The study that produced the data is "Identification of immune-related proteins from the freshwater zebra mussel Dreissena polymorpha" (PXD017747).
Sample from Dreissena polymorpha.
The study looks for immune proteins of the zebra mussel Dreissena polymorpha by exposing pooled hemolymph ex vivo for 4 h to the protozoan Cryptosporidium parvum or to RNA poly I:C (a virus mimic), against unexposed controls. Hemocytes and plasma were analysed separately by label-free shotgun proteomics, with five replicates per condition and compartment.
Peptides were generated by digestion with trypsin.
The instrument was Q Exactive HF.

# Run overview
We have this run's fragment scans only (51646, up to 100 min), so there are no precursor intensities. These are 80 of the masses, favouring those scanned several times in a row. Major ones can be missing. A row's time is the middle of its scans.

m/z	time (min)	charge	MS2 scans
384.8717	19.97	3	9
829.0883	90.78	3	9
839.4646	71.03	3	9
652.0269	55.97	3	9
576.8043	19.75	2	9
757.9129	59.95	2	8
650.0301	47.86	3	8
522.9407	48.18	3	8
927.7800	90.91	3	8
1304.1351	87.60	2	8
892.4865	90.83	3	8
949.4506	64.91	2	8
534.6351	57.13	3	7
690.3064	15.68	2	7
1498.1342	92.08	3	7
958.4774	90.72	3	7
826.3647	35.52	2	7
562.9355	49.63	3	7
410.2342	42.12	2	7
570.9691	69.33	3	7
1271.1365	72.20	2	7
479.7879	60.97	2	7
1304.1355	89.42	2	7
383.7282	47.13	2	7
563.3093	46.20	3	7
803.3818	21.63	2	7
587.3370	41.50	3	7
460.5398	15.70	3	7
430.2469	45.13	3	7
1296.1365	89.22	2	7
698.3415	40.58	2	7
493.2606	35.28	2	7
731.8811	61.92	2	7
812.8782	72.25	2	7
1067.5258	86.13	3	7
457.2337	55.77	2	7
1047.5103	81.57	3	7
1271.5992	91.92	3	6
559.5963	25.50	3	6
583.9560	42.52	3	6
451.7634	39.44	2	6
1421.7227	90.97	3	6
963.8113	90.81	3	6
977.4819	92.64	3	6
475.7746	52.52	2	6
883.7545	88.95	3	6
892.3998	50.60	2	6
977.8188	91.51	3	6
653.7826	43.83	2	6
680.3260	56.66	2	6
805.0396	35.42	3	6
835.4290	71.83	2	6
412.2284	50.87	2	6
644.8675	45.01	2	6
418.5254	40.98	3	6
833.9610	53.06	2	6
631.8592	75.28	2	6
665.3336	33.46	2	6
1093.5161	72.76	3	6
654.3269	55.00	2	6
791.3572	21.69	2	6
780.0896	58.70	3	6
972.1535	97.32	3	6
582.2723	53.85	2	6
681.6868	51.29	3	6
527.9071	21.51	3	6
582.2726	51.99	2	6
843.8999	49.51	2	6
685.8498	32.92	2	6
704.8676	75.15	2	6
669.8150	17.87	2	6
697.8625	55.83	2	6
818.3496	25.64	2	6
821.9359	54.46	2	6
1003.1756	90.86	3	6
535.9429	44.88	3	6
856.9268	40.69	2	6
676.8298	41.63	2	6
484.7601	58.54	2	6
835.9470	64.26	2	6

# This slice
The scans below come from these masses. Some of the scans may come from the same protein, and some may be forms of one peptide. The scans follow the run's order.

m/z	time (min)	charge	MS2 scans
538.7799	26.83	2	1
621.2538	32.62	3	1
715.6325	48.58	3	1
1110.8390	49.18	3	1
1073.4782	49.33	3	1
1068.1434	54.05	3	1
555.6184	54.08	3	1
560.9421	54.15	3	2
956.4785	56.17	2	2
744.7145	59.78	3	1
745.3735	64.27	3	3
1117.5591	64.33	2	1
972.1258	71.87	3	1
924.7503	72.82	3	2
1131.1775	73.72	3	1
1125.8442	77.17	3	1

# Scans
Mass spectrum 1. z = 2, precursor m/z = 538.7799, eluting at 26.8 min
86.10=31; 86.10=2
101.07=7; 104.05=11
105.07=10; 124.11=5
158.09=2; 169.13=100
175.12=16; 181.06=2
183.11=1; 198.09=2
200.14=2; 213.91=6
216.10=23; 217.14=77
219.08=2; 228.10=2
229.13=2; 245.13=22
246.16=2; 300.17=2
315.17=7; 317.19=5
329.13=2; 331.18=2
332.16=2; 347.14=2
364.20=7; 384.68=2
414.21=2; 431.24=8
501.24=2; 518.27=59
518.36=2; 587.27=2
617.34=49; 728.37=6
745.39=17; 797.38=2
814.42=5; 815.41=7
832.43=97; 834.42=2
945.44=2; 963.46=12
Ions assigned: 832.43 = y8 | 217.14 = a2 | 518.27 = y5 | 617.34 = y6 | 86.10 = imm L/I | 216.10 = int SQ | 245.13 = b2 | 745.39 = y7 | 175.12 = y1 | 963.46 = y9 | 104.05 = imm M | 431.24 = y4 | 101.07 = imm Q | 364.20 = y7-H2O++ | 315.17 = int SQV | 728.37 = y7-NH3 | 317.19 = y3 | 814.42 = y8-H2O | 329.13 = int MSQ-H2O | 332.16 = b3 | 246.16 = y2 | 158.09 = y1-NH3 | 347.14 = int MSQ | 414.21 = y4-NH3 | 229.13 = y2-NH3 | 198.09 = int SQ-H2O | 219.08 = int MS | 501.24 = y5-NH3 | 300.17 = y3-NH3
Sequences that fit:
  LMSQVSNAAR: 0.99

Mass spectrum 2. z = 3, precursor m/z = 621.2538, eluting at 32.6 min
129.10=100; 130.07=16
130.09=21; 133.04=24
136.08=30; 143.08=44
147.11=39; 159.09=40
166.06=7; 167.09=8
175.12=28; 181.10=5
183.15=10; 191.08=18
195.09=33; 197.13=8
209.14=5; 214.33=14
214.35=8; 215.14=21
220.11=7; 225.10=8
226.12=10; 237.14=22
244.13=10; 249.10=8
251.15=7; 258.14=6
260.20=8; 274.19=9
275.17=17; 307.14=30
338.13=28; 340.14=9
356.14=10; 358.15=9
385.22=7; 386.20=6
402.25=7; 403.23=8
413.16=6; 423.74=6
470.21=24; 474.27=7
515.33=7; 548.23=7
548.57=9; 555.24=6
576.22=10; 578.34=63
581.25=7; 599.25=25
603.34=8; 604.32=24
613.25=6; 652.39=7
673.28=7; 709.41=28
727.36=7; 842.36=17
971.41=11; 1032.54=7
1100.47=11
Ions assigned: 129.10 = y1-H2O | 159.09 = imm W | 147.11 = y1 | 307.14 = y2 | 136.08 = imm Y | 338.13 = b3-H2O | 599.25 = y4 | 133.04 = imm C(cam) | 470.21 = y3 | 130.09 = y1-NH3 | 191.08 = a2 | 842.36 = y6 | 971.41 = y7 | 1100.47 = y8 | 576.22 = b5 | 356.14 = b3 | 358.15 = int HGY | 548.57 = y12+++ | 548.23 = a5 | 727.36 = y5 | 581.25 = y4-H2O | 413.16 = b4
Sequences that fit:
  SMHGYWEEDKEYC(+57.02)K: 0.99

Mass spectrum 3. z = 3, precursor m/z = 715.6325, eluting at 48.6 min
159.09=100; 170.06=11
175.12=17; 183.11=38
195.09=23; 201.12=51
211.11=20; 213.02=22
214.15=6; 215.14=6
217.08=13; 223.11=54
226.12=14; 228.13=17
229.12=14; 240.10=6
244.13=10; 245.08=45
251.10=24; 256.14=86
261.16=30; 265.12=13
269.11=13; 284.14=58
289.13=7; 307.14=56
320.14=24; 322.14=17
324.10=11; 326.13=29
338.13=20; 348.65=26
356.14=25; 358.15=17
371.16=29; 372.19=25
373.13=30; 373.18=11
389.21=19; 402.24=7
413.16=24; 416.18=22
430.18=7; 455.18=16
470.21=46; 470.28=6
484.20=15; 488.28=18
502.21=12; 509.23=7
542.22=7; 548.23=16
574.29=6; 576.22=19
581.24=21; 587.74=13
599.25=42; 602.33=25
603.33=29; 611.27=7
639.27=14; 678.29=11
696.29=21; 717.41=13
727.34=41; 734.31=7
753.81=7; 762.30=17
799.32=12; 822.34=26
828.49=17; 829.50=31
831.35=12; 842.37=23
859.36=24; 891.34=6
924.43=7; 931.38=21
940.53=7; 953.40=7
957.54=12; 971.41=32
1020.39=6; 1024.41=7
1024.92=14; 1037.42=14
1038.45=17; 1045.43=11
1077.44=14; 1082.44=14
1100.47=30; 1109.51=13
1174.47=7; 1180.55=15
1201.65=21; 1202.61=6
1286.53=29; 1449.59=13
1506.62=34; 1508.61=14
Relative to scan 2, the neutral mass is about 283.14 Da heavier. The peaks in common include that scan's y2, y3, y4, y5, y6, y7 and y8. Moved by the same mass: scan 2's b3 to 639.27 (b5 here), b4 to 696.29 (b6 here), b5 to 859.36 (b7 here).
Ions assigned: 159.09 = imm W | 256.14 = a2 | 284.14 = b2 | 307.14 = y2 | 470.21 = y3 | 245.08 = int ED | 599.25 = y4 | 727.34 = y5 | 1506.62 = y11 | 971.41 = y7 | 1100.47 = y8 | 1286.53 = y9 | 822.34 = y12++ | 348.65 = b6++ | 356.14 = int SMH | 320.14 = b5++ | 413.16 = int SMHG | 859.36 = b7 | 842.37 = y6 | 195.09 = int HG | 931.38 = y14++ | 696.29 = b6 | 581.24 = y4-H2O | 338.13 = int SMH-H2O | 358.15 = int HGY | 484.20 = b4-H2O | 639.27 = b5 | 1024.92 = y15++ 13C | 1082.44 = y8-H2O | 1449.59 = y10 | 269.11 = int MH | 217.08 = int ED-CO | 587.74 = b9++ | 502.21 = b4 | 324.10 = int YC(+57.02) | 1045.43 = b8 | 678.29 = b6-H2O | 244.13 = int DK | 542.22 = y8-NH3++ | 953.40 = y7-H2O | 289.13 = y2-H2O | 1024.41 = y15++ | 1174.47 = b9 | 430.18 = b7++ | 611.27 = a5 | 753.81 = y11++
Sequences that fit:
  PWSMHGYWEEDKEYC(+57.02)K: 0.99

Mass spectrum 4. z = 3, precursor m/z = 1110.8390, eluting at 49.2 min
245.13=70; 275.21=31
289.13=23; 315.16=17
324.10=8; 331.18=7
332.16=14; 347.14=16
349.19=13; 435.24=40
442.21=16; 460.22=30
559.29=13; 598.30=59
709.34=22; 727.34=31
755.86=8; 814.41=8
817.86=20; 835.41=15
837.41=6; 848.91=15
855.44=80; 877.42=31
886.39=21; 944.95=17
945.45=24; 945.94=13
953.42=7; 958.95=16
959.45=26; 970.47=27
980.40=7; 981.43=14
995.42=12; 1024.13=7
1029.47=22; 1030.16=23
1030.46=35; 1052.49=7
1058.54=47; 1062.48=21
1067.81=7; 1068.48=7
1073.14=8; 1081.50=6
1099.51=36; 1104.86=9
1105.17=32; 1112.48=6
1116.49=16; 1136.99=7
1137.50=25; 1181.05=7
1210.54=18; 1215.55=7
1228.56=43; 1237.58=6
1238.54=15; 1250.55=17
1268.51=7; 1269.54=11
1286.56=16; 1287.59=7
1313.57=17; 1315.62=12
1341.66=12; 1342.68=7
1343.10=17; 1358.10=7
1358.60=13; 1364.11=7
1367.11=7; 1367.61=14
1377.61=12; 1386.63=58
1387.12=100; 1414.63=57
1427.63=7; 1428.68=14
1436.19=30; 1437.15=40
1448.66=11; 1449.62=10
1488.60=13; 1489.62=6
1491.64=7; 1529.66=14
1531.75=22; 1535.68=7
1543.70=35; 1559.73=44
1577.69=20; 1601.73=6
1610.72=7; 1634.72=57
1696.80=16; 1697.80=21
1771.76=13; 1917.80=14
Ions assigned: 855.44 = y6 | 245.13 = b2 | 598.30 = y4 | 1386.63 = y22++ | 1634.72 = y12 | 1414.63 = y10 | 1058.54 = b10 | 1559.73 = b14 | 1228.56 = y9 | 435.24 = y3 | 1099.51 = y8 | 1543.70 = y25++ | 1105.17 = precursor-NH3+++ | 877.42 = b16++ | 727.34 = y5 | 275.21 = y2 | 460.22 = b4 | 970.47 = y7 | 959.45 = b17++ 13C | 289.13 = int C(+57.02)K | 709.34 = y5-H2O | 1029.47 = y25+++ | 1531.75 = a14 | 1697.80 = b15 13C | 886.39 = y13++ | 817.86 = y12++ | 1577.69 = y11 | 1210.54 = y9-H2O | 1250.55 = y19++ | 315.16 = int SQV | 1343.10 = y21++ | 1696.80 = b15 | 958.95 = b17++ | 442.21 = b4-H2O | 1116.49 = b19++ | 347.14 = int MSQ | 1238.54 = b21++ | 848.91 = b15++ | 332.16 = b3 | 1367.61 = b23++ 13C | 1428.68 = b13 | 1358.60 = b23-NH3++ | 559.29 = b5 | 1771.76 = y13 | 1377.61 = y22-H2O++ | 995.42 = y15++ | 1341.66 = b12 | 1448.66 = b24++ | 324.10 = int YC(+57.02) | 1073.14 = y26+++ | 1427.63 = y23-NH3++ | 1136.99 = y17++ | 1367.11 = b23++ | 1181.05 = b20++ | 1358.10 = b23-H2O++ | 1081.50 = y8-H2O
Sequences that fit:
  LMSQVSNAARPWSMHGYWEEDKEYC(+57.02)KK: 0.99

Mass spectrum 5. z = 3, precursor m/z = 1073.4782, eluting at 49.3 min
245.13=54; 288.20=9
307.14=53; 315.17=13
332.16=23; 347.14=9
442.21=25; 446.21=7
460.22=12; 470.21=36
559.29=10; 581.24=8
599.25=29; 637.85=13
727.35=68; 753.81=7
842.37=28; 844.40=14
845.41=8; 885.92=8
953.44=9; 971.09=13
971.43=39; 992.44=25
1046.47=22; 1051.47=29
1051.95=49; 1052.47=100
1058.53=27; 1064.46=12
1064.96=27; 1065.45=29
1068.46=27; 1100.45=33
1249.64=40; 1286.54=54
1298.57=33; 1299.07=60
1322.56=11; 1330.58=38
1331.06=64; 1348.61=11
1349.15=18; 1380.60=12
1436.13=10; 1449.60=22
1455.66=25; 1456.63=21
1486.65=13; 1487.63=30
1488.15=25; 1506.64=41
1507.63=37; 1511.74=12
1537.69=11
Against scan 4, the neutral mass is about 112.08 Da lighter. The peaks in common include scan 4's b2, b3, b4, b5 and b10. Shifted by that mass, divided by the ion's charge: scan 4's y22++ to 1330.58 (y21++ here), y25++ to 1487.63 (y24++ here).
Ions assigned: 727.35 = y5 | 1299.07 = y21-CH4SO++ 13C | 245.13 = b2 | 1286.54 = y9 | 307.14 = y2 | 1506.64 = y11 | 971.43 = y7 | 1330.58 = y21++ | 470.21 = y3 | 1100.45 = y8 | 1298.57 = y21-CH4SO++ | 1487.63 = y24++ | 599.25 = y4 | 1051.47 = b18-NH3++ | 842.37 = y6 | 1058.53 = b10 | 442.21 = b4-H2O | 332.16 = b3 | 1449.60 = y10 | 1456.63 = b24++ | 315.17 = int SQV | 460.22 = b4 | 1511.74 = b14-CH4SO | 559.29 = b5 | 347.14 = int MSQ | 581.24 = y4-H2O | 753.81 = y11++
Sequences that fit:
  LMSQVSNAARPWSM(+15.99)HGYWEEDKEYC(+57.02)K: 0.99

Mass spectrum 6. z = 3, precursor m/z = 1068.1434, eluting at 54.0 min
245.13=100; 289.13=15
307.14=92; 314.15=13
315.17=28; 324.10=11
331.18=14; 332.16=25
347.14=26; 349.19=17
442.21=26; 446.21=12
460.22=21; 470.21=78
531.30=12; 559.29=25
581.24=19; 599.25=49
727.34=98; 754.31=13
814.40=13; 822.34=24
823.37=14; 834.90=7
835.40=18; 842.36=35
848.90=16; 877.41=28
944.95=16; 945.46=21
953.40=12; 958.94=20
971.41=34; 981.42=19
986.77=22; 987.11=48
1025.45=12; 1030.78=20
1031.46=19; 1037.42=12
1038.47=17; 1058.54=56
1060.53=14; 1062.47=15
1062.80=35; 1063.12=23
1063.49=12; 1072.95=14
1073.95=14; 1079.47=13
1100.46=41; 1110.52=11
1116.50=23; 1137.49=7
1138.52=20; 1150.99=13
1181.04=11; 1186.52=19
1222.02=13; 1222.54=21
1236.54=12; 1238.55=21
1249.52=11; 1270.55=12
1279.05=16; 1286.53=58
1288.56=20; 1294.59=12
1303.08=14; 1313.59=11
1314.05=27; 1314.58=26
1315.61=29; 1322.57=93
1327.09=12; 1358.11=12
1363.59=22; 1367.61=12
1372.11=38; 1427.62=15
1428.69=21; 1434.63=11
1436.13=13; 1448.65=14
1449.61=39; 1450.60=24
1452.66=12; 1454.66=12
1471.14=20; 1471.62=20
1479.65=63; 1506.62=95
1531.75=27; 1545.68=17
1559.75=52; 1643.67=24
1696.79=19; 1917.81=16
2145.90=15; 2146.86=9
Against scan 5, this peptide measures about 16.00 Da lighter. Shared peaks include that scan's y4, y5, y6, y7, y8, y9, y10 and y11. Shifted by that mass, divided by the ion's charge: scan 5's b24++ to 1448.65, y21++ to 1322.57, y24++ to 1479.65.
Ions assigned: 245.13 = b2 | 727.34 = y5 | 1506.62 = y11 | 1322.57 = y21++ | 307.14 = y2 | 470.21 = y3 | 1479.65 = y24++ | 1286.53 = y9 | 1058.54 = b10 | 1559.75 = b14 | 599.25 = y4 | 987.11 = y24+++ 13C | 1100.46 = y8 | 1449.61 = y10 | 1372.11 = y22++ | 842.36 = y6 | 1062.80 = precursor-NH3+++ 13C | 971.41 = y7 | 877.41 = b16++ | 315.17 = int SQV | 1314.05 = y21-NH3++ | 1531.75 = a14 | 347.14 = int MSQ | 442.21 = b4-H2O | 559.29 = b5 | 332.16 = b3 | 1643.67 = y12 | 822.34 = y12++ | 1116.50 = b19++ | 986.77 = y24+++ | 1363.59 = y22-NH3++ | 1238.55 = b21++ | 460.22 = b4 | 1428.69 = b13 | 958.94 = b17++ | 1471.14 = y24-NH3++ | 1696.79 = b15 | 581.24 = y4-H2O | 1186.52 = y18++ | 1279.05 = y20++ | 848.90 = b15++ | 1427.62 = y23-NH3++ | 1062.47 = precursor-NH3+++ | 289.13 = y2-H2O | 1072.95 = y16++ | 1448.65 = b24++ | 1222.02 = y19++ | 314.15 = b3-H2O | 1436.13 = y23++ | 1150.99 = y17++ | 446.21 = int MSQV | 1358.11 = b23-H2O++ | 531.30 = a5 | 1270.55 = y20-NH3++ | 953.40 = y7-H2O | 324.10 = int YC(+57.02) | 1313.59 = y21-H2O++ | 1181.04 = b20++
Sequences that fit:
  LMSQVSNAARPWSMHGYWEEDKEYC(+57.02)K: 0.99

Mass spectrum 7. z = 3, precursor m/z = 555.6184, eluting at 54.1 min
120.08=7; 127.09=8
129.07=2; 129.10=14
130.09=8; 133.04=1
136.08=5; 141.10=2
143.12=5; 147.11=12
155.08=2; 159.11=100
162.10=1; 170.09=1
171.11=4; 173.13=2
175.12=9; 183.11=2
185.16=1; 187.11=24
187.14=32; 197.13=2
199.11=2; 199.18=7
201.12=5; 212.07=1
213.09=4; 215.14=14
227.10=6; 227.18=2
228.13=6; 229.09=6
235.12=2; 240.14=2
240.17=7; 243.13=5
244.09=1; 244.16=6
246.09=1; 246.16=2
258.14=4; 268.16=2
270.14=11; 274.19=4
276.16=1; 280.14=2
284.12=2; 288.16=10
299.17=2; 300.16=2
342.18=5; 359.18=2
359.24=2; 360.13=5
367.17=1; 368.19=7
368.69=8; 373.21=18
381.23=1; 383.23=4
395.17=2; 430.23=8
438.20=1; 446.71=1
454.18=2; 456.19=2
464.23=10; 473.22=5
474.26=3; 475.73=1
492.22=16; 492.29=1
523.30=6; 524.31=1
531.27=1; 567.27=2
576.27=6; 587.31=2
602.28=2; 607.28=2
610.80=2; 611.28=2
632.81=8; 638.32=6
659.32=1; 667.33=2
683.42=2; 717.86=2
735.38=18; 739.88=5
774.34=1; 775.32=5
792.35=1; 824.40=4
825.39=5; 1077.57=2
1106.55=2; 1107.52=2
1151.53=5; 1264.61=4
Ions assigned: 159.11 = a2 | 187.11 = b2 | 373.21 = y3 | 129.10 = y1-H2O | 147.11 = y1 | 270.14 = b3-H2O | 288.16 = b3 | 130.09 = y1-NH3 | 632.81 = y11++ | 576.27 = y10++ | 739.88 = y13++ | 1151.53 = y10 | 258.14 = y2-H2O | 1264.61 = y11 | 383.23 = b4-H2O | 276.16 = y2
Sequences that fit:
  SVTLLGENNQITPEK plus a sodium ion in place of a proton (+21.982 Da), site not determined: 0.90

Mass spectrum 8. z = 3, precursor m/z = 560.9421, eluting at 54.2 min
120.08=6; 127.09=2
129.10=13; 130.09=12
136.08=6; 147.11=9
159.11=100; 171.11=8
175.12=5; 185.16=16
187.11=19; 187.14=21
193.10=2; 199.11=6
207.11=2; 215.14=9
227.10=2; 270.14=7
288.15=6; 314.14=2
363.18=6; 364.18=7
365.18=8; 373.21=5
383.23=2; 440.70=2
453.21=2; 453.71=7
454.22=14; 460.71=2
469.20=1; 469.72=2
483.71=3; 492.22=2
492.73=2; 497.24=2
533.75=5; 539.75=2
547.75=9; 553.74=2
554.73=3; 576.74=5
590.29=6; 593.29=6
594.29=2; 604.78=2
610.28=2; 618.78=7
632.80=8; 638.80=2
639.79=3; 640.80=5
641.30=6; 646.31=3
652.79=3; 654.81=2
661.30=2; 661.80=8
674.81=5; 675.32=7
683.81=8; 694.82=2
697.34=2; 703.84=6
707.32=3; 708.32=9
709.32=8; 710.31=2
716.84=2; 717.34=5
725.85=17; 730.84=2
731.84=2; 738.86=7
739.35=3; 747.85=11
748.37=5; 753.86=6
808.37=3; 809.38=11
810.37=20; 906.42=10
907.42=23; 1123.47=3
Ions assigned: 159.11 = a2 | 187.11 = b2 | 129.10 = y1-H2O | 130.09 = y1-NH3 | 747.85 = y13++ | 147.11 = y1 | 270.14 = b3-H2O | 738.86 = y13-H2O++ | 641.30 = y11++ 13C | 288.15 = b3 | 640.80 = y11++ | 373.21 = y3 | 739.35 = y13-NH3++ | 697.34 = y12++ | 383.23 = b4-H2O
Sequences that fit:
  SVTLLGENNQITPEK + a calcium ion in place of two protons (+37.947 Da) (site open): 0.40

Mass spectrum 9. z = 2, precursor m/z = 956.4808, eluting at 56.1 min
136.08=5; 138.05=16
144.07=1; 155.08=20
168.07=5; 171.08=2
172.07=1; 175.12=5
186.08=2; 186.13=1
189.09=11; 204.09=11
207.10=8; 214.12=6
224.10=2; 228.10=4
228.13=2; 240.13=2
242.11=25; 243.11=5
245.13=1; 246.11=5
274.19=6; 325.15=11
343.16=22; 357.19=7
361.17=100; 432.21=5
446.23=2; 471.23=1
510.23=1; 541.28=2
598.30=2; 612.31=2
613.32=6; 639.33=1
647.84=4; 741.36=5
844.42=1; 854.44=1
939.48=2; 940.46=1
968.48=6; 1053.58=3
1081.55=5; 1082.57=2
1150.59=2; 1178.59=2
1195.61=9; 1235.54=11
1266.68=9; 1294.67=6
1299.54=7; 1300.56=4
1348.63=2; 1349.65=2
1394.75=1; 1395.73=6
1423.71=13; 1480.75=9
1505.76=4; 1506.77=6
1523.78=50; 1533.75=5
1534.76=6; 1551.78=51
Ions assigned: 361.17 = y4 | 1551.78 = b15 | 1523.78 = a15 | 242.11 = int PGS | 343.16 = y4-H2O | 155.08 = int PG | 1423.71 = b13 | 189.09 = y2-H2O | 1480.75 = b14 | 1266.68 = a12 | 1195.61 = b11 | 207.10 = y2 | 357.19 = b3 | 1534.76 = b15-NH3 | 1294.67 = b12 | 1395.73 = a13 | 214.12 = int NV | 968.48 = b9 | 1081.55 = b10 | 1533.75 = b15-H2O | 741.36 = b7 | 246.11 = y3-H2O | 432.21 = y5 | 647.84 = b12++ | 541.28 = b10++ | 224.10 = int PGS-H2O | 228.13 = int LN | 1178.59 = b11-NH3 | 612.31 = b6 | 598.30 = b11++ | 639.33 = b12-NH3++ | 854.44 = b8 | 844.42 = b17-H2O++ | 186.13 = int NV-CO | 471.23 = y6-H2O
Sequences that fit:
  EARPGTELNLNVEGAPGST: 0.90

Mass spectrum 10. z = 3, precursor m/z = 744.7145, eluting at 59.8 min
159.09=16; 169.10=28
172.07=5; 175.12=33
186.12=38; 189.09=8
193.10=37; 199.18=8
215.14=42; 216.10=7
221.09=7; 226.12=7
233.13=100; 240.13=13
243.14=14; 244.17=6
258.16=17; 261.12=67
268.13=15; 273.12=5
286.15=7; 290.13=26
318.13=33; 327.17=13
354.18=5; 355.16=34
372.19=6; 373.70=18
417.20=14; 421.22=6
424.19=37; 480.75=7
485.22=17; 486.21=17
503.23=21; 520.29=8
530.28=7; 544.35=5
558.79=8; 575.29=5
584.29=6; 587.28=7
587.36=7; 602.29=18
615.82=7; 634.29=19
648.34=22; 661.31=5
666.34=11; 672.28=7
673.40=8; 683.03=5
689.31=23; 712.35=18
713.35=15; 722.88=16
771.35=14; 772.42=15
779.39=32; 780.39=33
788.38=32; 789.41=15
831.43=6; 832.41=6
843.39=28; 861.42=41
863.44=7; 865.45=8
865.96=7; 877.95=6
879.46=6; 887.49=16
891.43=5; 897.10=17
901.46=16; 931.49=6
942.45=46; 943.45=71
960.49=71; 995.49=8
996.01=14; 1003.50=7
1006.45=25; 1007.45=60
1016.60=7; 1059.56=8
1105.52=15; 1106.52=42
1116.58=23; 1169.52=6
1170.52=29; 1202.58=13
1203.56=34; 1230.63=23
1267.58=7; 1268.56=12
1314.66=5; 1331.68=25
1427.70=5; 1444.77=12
Ions assigned: 960.49 = y8 | 943.45 = y8-NH3 | 861.42 = y7 | 355.16 = b3-NH3 | 788.38 = b6 | 1331.68 = y12 | 1230.63 = y11 | 1116.58 = y10 | 689.31 = b5 | 503.23 = b4 | 373.70 = y6++ | 486.21 = b4-NH3 | 485.22 = b4-H2O | 901.46 = b7 | 722.88 = y13++ | 159.09 = imm W | 772.42 = y14++ | 771.35 = b6-NH3 | 417.20 = int MWV | 1444.77 = y13 | 666.34 = y12++ | 865.45 = b15++ | 1059.56 = y9 | 558.79 = y10++ | 672.28 = b5-NH3 | 480.75 = y8++ | 530.28 = y9++ | 615.82 = y11++ | 372.19 = b3 | 1314.66 = y12-NH3 | 273.12 = int TNG | 354.18 = b3-H2O
Sequences that fit:
  DAK(+57.02)MWVLTNGVVDSRPC(+57.02)VK: 0.65
  D(+57.02)AKMWVLTNGVVDSRPC(+57.02)VK: 0.05
These differ only in where the modification sits.

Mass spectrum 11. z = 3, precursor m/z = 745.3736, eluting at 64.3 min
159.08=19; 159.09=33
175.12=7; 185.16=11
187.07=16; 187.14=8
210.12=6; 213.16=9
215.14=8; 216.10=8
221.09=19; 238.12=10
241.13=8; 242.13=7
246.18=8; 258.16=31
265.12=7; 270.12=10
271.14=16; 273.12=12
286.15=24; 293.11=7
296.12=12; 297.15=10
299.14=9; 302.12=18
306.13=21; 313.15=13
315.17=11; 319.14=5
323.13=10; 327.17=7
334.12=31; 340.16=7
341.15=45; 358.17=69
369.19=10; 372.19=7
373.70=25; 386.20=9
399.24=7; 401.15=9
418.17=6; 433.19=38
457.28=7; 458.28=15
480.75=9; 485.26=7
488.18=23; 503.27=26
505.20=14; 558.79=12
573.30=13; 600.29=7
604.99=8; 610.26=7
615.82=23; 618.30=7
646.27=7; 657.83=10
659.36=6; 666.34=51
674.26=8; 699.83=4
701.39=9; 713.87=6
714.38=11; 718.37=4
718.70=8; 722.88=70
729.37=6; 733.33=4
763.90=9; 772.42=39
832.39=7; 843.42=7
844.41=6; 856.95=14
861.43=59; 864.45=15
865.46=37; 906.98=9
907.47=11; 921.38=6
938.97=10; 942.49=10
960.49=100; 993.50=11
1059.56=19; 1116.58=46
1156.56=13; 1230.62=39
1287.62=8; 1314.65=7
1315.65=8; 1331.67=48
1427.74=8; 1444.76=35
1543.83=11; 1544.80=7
Ions assigned: 960.49 = y8 | 722.88 = y13++ | 358.17 = b3 | 861.43 = y7 | 666.34 = y12++ | 1331.67 = y12 | 1116.58 = y10 | 341.15 = b3-NH3 | 1230.62 = y11 | 772.42 = y14++ | 433.19 = int M(+15.99)WV | 865.46 = y15++ | 1444.76 = y13 | 159.09 = imm W | 334.12 = int M(+15.99)W | 258.16 = int WV-CO | 503.27 = y4 | 373.70 = y6++ | 286.15 = int WV | 488.18 = b4-NH3 | 615.82 = y11++ | 306.13 = int M(+15.99)W-CO | 159.08 = a2 | 1059.56 = y9 | 187.07 = b2 | 271.14 = int NGV | 505.20 = b4 | 558.79 = y10++ | 273.12 = int TNG | 185.16 = int VL-CO | 1543.83 = y14 | 942.49 = y8-H2O | 938.97 = y16++ | 763.90 = y14-NH3++ | 386.20 = int LTNG | 906.98 = y16-CH4SO++ | 213.16 = int VL | 480.75 = y8++ | 216.10 = int TN | 215.14 = int LT | 1315.65 = y12-NH3 13C | 187.14 = int LT-CO | 246.18 = y2 | 1427.74 = y13-NH3 | 674.26 = b5-NH3 | 372.19 = int TNGV | 340.16 = b3-H2O | 1314.65 = y12-NH3 | 399.24 = int WVL | 729.37 = y6-NH3 | 659.36 = y5 | 713.87 = y13-H2O++ | 319.14 = int K(+43.01)M(+15.99)
Sequences that fit:
  DAK(+43.01)M(+15.99)WVLTNGVVDSRPC(+57.02)VK: 0.90

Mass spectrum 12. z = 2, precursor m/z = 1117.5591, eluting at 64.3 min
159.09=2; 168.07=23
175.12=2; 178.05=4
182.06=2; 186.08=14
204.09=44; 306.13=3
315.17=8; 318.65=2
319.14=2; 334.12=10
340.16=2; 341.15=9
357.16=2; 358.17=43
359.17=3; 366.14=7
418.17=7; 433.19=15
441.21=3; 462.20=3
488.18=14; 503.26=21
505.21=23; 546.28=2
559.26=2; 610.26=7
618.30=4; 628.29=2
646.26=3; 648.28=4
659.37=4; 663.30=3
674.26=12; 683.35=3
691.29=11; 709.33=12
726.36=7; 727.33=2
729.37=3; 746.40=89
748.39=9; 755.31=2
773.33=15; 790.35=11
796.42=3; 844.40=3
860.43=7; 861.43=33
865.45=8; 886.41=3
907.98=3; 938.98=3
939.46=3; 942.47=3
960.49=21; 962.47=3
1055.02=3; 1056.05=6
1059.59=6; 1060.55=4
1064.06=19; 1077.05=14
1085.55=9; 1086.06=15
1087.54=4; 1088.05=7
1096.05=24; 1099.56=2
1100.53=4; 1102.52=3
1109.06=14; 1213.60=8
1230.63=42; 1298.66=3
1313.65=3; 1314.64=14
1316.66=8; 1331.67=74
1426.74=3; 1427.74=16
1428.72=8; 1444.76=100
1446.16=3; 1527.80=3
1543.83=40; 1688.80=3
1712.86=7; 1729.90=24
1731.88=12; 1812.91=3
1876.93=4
The same neutral mass as scan 11, at another charge and at about the same time. Shared peaks include scan 11's y7, y8, y11, y12, y13, y14, y15++ and y16++.
Ions assigned: 1444.76 = y13 | 746.40 = y6 | 1331.67 = y12 | 358.17 = b3 | 1230.63 = y11 | 1543.83 = y14 | 861.43 = y7 | 1729.90 = y15 | 505.21 = b4 | 503.26 = y4 | 960.49 = y8 | 1427.74 = y13-NH3 | 773.33 = b6-NH3 | 1086.06 = precursor-CH4SO++ 13C | 433.19 = int M(+15.99)WV | 488.18 = b4-NH3 | 1314.64 = y12-NH3 | 674.26 = b5-NH3 | 691.29 = b5 | 790.35 = b6 | 334.12 = int M(+15.99)W | 1085.55 = precursor-CH4SO++ | 341.15 = b3-NH3 | 865.45 = y15++ | 1213.60 = y11-NH3 | 726.36 = b6-CH4SO | 1876.93 = y16 | 659.37 = y5 | 729.37 = y6-NH3 | 441.21 = b4-CH4SO | 886.41 = b7-NH3 | 1426.74 = y13-H2O | 1313.65 = y12-H2O | 938.98 = y16++ | 306.13 = int M(+15.99)W-CO | 844.40 = y7-NH3 | 319.14 = int K(+43.01)M(+15.99) | 1099.56 = y10-NH3 | 340.16 = b3-H2O | 546.28 = int M(+15.99)WVL | 159.09 = imm W | 357.16 = int PC(+57.02)V
Sequences that fit:
  DAK(+43.01)M(+15.99)WVLTNGVVDSRPC(+57.02)VK: 0.90

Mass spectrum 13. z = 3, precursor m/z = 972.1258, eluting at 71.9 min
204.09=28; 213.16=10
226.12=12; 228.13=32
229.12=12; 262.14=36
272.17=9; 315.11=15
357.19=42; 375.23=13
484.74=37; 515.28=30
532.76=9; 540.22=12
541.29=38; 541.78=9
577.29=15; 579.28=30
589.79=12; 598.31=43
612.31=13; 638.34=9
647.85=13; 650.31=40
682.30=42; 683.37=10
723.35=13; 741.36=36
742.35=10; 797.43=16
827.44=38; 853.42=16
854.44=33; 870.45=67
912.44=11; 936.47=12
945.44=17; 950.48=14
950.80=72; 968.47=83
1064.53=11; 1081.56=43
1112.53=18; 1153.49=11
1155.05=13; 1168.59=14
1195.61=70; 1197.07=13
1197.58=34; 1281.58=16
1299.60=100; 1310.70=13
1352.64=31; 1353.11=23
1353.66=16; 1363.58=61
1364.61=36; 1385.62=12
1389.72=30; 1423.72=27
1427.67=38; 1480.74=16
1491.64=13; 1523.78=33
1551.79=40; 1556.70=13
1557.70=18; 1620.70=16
Ions assigned: no assignments
Sequences that fit: no confident match

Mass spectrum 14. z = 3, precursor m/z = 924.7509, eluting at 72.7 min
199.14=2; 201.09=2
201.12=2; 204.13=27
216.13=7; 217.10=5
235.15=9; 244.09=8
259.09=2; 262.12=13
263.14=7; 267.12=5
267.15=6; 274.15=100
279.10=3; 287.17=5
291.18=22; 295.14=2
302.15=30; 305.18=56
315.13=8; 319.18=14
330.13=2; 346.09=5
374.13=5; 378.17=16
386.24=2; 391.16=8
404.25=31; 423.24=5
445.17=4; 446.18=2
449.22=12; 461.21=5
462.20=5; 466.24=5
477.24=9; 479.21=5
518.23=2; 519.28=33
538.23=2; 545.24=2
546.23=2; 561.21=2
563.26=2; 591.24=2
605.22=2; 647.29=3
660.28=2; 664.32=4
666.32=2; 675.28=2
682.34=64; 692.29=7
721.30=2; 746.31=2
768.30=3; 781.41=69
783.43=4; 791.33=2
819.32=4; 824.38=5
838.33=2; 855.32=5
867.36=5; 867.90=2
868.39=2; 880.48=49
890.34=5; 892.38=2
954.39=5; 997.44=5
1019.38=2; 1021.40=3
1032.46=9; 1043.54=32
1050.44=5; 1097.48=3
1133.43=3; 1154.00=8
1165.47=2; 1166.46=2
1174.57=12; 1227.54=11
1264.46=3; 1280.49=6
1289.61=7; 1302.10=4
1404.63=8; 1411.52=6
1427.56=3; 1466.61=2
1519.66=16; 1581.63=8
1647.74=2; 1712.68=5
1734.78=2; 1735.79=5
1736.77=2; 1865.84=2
Ions assigned: 781.41 = y7 | 682.34 = y6 | 305.18 = y3 | 880.48 = y8 | 519.28 = y5 | 1043.54 = y9 | 404.25 = y4 | 302.15 = b2-NH3 | 204.13 = y2 | 291.18 = a2 | 378.17 = int VYD | 1519.66 = y13 | 319.18 = b2 | 262.12 = int FN | 1174.57 = y10 | 449.22 = b3-NH3 | 1227.54 = y21++ | 1032.46 = y18++ | 235.15 = int YV-CO | 477.24 = int VVYD | 315.13 = int NEA | 1581.63 = b13-NH3 | 391.16 = int FNE | 1404.63 = y12 | 244.09 = int NE | 1154.00 = y20++ | 263.14 = int YV | 216.13 = int SK | 692.29 = b5-NH3 | 1289.61 = y11 | 267.15 = int FF-CO | 824.38 = y14++ | 466.24 = b3 | 479.21 = int YDVT | 346.09 = int DDD | 462.20 = int FNEA | 287.17 = y3-H2O | 1712.68 = b14-NH3 | 664.32 = y6-H2O | 279.10 = int YD | 867.90 = y15++ | 201.09 = int EA | 199.14 = int VV | 791.33 = b13-NH3++ | 295.14 = int FF | 892.38 = b7-NH3 | 201.12 = int VT | 538.23 = int FFNE | 446.18 = int SKDD | 1647.74 = y14 | 259.09 = int EE | 330.13 = int EAE | 1466.61 = b12-NH3 | 1734.78 = y15 | 386.24 = y4-H2O
Sequences that fit:
  K(+43.01)FFNEAEESKDDDMYVVYDVTGK: 0.85
  (+43.01)-KFFNEAEESKDDDMYVVYDVTGK: 0.05
These differ only in where the modification sits.

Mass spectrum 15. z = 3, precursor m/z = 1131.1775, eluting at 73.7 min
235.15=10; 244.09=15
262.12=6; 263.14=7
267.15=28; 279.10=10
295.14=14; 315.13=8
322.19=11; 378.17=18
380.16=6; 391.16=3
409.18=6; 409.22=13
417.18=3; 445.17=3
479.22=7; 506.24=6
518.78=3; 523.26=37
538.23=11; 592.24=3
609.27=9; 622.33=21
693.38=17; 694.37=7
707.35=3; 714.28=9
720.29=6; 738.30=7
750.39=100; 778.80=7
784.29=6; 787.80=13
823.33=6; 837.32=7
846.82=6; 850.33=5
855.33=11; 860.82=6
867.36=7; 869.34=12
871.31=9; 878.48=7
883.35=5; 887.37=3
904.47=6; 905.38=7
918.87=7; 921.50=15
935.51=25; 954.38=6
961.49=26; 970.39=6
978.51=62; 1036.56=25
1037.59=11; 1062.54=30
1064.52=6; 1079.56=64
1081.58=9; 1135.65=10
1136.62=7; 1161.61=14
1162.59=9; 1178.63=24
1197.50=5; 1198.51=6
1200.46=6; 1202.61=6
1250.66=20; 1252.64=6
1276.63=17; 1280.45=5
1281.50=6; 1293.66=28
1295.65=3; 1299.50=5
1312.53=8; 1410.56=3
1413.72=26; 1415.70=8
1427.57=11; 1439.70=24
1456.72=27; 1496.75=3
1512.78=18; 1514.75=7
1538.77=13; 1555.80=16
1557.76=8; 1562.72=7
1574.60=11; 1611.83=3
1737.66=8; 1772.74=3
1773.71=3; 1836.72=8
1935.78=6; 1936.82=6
Ions assigned: 750.39 = y7 | 1079.56 = y10 | 978.51 = y9 | 523.26 = y4 | 1062.54 = y10-NH3 | 267.15 = a2 | 1293.66 = y12 | 1456.72 = y13 | 961.49 = y9-NH3 | 1178.63 = y11 | 1439.70 = y13-NH3 | 622.33 = y5 | 378.17 = int VYD | 1276.63 = y12-NH3 | 693.38 = y6 | 1555.80 = y14 | 921.50 = y8 | 244.09 = int NE | 295.14 = b2 | 1161.61 = y11-NH3 | 787.80 = b13++ | 409.22 = y3 | 1538.77 = y14-NH3 | 869.34 = b14++ | 1574.60 = b13 | 1427.57 = b12 | 538.23 = b4 | 322.19 = y2 | 279.10 = int YD | 235.15 = int YV-CO | 714.28 = b12++ | 609.27 = b5 | 315.13 = int NEA | 1836.72 = b15 | 1737.66 = b14 | 1312.53 = b11 | 867.36 = b7 | 738.30 = b6 | 479.22 = int YDVT | 263.14 = int YV | 778.80 = b13-H2O++ | 918.87 = b15++ | 954.38 = b8 | 904.47 = y8-NH3 | 1198.51 = b20-H2O++ | 506.24 = y4-NH3 | 262.12 = int FN | 1935.78 = b16 | 860.82 = b14-NH3++ | 850.33 = b7-NH3 | 1197.50 = b10 | 391.16 = int FNE | 592.24 = b5-NH3 | 1772.74 = b15-CH4SO
Sequences that fit:
  FFNEAEESKDDDM(+15.99)YVVYDVTGK(+43.01)GAVNSFR: 0.90

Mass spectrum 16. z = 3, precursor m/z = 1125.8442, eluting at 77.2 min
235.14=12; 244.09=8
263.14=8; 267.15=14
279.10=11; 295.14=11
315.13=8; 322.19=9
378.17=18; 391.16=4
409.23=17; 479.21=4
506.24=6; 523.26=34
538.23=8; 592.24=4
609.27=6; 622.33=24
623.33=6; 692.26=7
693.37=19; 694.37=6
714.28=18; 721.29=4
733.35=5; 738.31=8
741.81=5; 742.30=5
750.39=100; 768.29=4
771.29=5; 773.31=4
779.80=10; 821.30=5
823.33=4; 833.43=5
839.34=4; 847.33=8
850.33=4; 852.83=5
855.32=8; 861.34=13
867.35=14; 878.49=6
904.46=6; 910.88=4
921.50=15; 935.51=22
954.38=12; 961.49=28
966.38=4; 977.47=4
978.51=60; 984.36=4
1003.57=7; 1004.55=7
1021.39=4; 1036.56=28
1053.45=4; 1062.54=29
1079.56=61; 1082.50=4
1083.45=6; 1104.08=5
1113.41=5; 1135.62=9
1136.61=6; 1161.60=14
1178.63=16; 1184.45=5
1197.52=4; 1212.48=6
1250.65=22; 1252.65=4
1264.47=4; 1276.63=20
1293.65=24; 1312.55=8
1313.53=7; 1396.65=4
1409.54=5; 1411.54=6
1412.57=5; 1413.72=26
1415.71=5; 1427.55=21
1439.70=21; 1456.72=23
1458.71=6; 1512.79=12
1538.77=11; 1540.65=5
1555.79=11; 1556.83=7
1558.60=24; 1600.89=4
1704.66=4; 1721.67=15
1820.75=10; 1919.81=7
Relative to scan 15, the neutral mass is about 16.00 Da lighter. Shared peaks include scan 15's y7, y8, y9, y10, y11, y12, y13 and y14. Shifted by that mass, divided by the ion's charge: scan 15's b13 to 1558.60, b13++ to 779.80, b14 to 1721.67, b14++ to 861.34, b15 to 1820.75.
Ions assigned: 750.39 = y7 | 1079.56 = y10 | 978.51 = y9 | 523.26 = y4 | 1062.54 = y10-NH3 | 961.49 = y9-NH3 | 1293.65 = y12 | 1558.60 = b13 | 622.33 = y5 | 1456.72 = y13 | 1439.70 = y13-NH3 | 1427.55 = b12 | 1276.63 = y12-NH3 | 693.37 = y6 | 714.28 = b12++ | 378.17 = int VYD | 409.23 = y3 | 1178.63 = y11 | 921.50 = y8 | 1721.67 = b14 | 267.15 = a2 | 1161.60 = y11-NH3 | 867.35 = b7 | 861.34 = b14++ | 954.38 = b8 | 235.14 = int YV-CO | 1555.79 = y14 | 279.10 = int YD | 295.14 = b2 | 1538.77 = y14-NH3 | 1820.75 = b15 | 779.80 = b13++ | 322.19 = y2 | 263.14 = int YV | 244.09 = int NE | 1312.55 = b11 | 315.13 = int NEA | 538.23 = b4 | 738.31 = b6 | 1919.81 = b16 | 904.46 = y8-NH3 | 609.27 = b5 | 506.24 = y4-NH3 | 733.35 = y7-NH3 | 852.83 = b14-NH3++ | 771.29 = b13-NH3++ | 1409.54 = b12-H2O | 1082.50 = b9 | 592.24 = b5-NH3 | 479.21 = int YDVT | 850.33 = b7-NH3 | 1197.52 = b10 | 910.88 = b15++ | 721.29 = b6-NH3 | 1704.66 = b14-NH3 | 391.16 = int FNE
Sequences that fit:
  FFNEAEESKDDDMYVVYDVTGK(+43.01)GAVNSFR: 0.90

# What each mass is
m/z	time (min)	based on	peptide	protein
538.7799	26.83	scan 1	LMSQVSNAAR	Alpha-2-macroglobulin (A0A9D4K7I7)
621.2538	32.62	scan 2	SMHGYWEEDKEYC(+57.02)K	Alpha-2-macroglobulin (A0A9D4K7I7)
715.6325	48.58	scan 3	PWSMHGYWEEDKEYC(+57.02)K	Alpha-2-macroglobulin (A0A9D4K7I7)
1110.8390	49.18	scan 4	LMSQVSNAARPWSMHGYWEEDKEYC(+57.02)KK	Alpha-2-macroglobulin (A0A9D4K7I7)
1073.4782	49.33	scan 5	LMSQVSNAARPWSM(+15.99)HGYWEEDKEYC(+57.02)K	Alpha-2-macroglobulin (A0A9D4K7I7)
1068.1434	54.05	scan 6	LMSQVSNAARPWSMHGYWEEDKEYC(+57.02)K	Alpha-2-macroglobulin (A0A9D4K7I7)
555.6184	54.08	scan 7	SVTLLGENNQITPEK, carrying a sodium ion in place of a proton (+21.982 Da) at an undetermined site	Alpha-2-macroglobulin (A0A9D4K7I7)
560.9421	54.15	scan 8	SVTLLGENNQITPEK with a calcium ion in place of two protons (+37.947 Da) (unlocalised) (only a guess)	Alpha-2-macroglobulin (A0A9D4K7I7), if the peptide is right
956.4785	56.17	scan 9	EARPGTELNLNVEGAPGST	Alpha-2-macroglobulin (A0A9D4K7I7)
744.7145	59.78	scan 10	DAK(+57.02)MWVLTNGVVDSRPC(+57.02)VK (uncertain)	Alpha-2-macroglobulin (A0A9D4K7I7), if the peptide is right
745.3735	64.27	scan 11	DAK(+43.01)M(+15.99)WVLTNGVVDSRPC(+57.02)VK	Alpha-2-macroglobulin (A0A9D4K7I7)
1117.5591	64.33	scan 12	DAK(+43.01)M(+15.99)WVLTNGVVDSRPC(+57.02)VK	Alpha-2-macroglobulin (A0A9D4K7I7)
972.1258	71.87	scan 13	unknown	-
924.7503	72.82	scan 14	K(+43.01)FFNEAEESKDDDMYVVYDVTGK (site uncertain)	Alpha-2-macroglobulin (A0A9D4K7I7)
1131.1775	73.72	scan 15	FFNEAEESKDDDM(+15.99)YVVYDVTGK(+43.01)GAVNSFR	Alpha-2-macroglobulin (A0A9D4K7I7)
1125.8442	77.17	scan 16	FFNEAEESKDDDMYVVYDVTGK(+43.01)GAVNSFR	Alpha-2-macroglobulin (A0A9D4K7I7)

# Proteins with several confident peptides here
- Scans 1, 2, 3, 4, 5, 6, 7, 9, 11, 12, 14, 15 and 16: 10 peptides of Alpha-2-macroglobulin (DPMN_107739, A0A9D4K7I7). These scans cover residues 710-728 and 737-826 of its 1786 residues. Scans 8 and 10 may belong here too.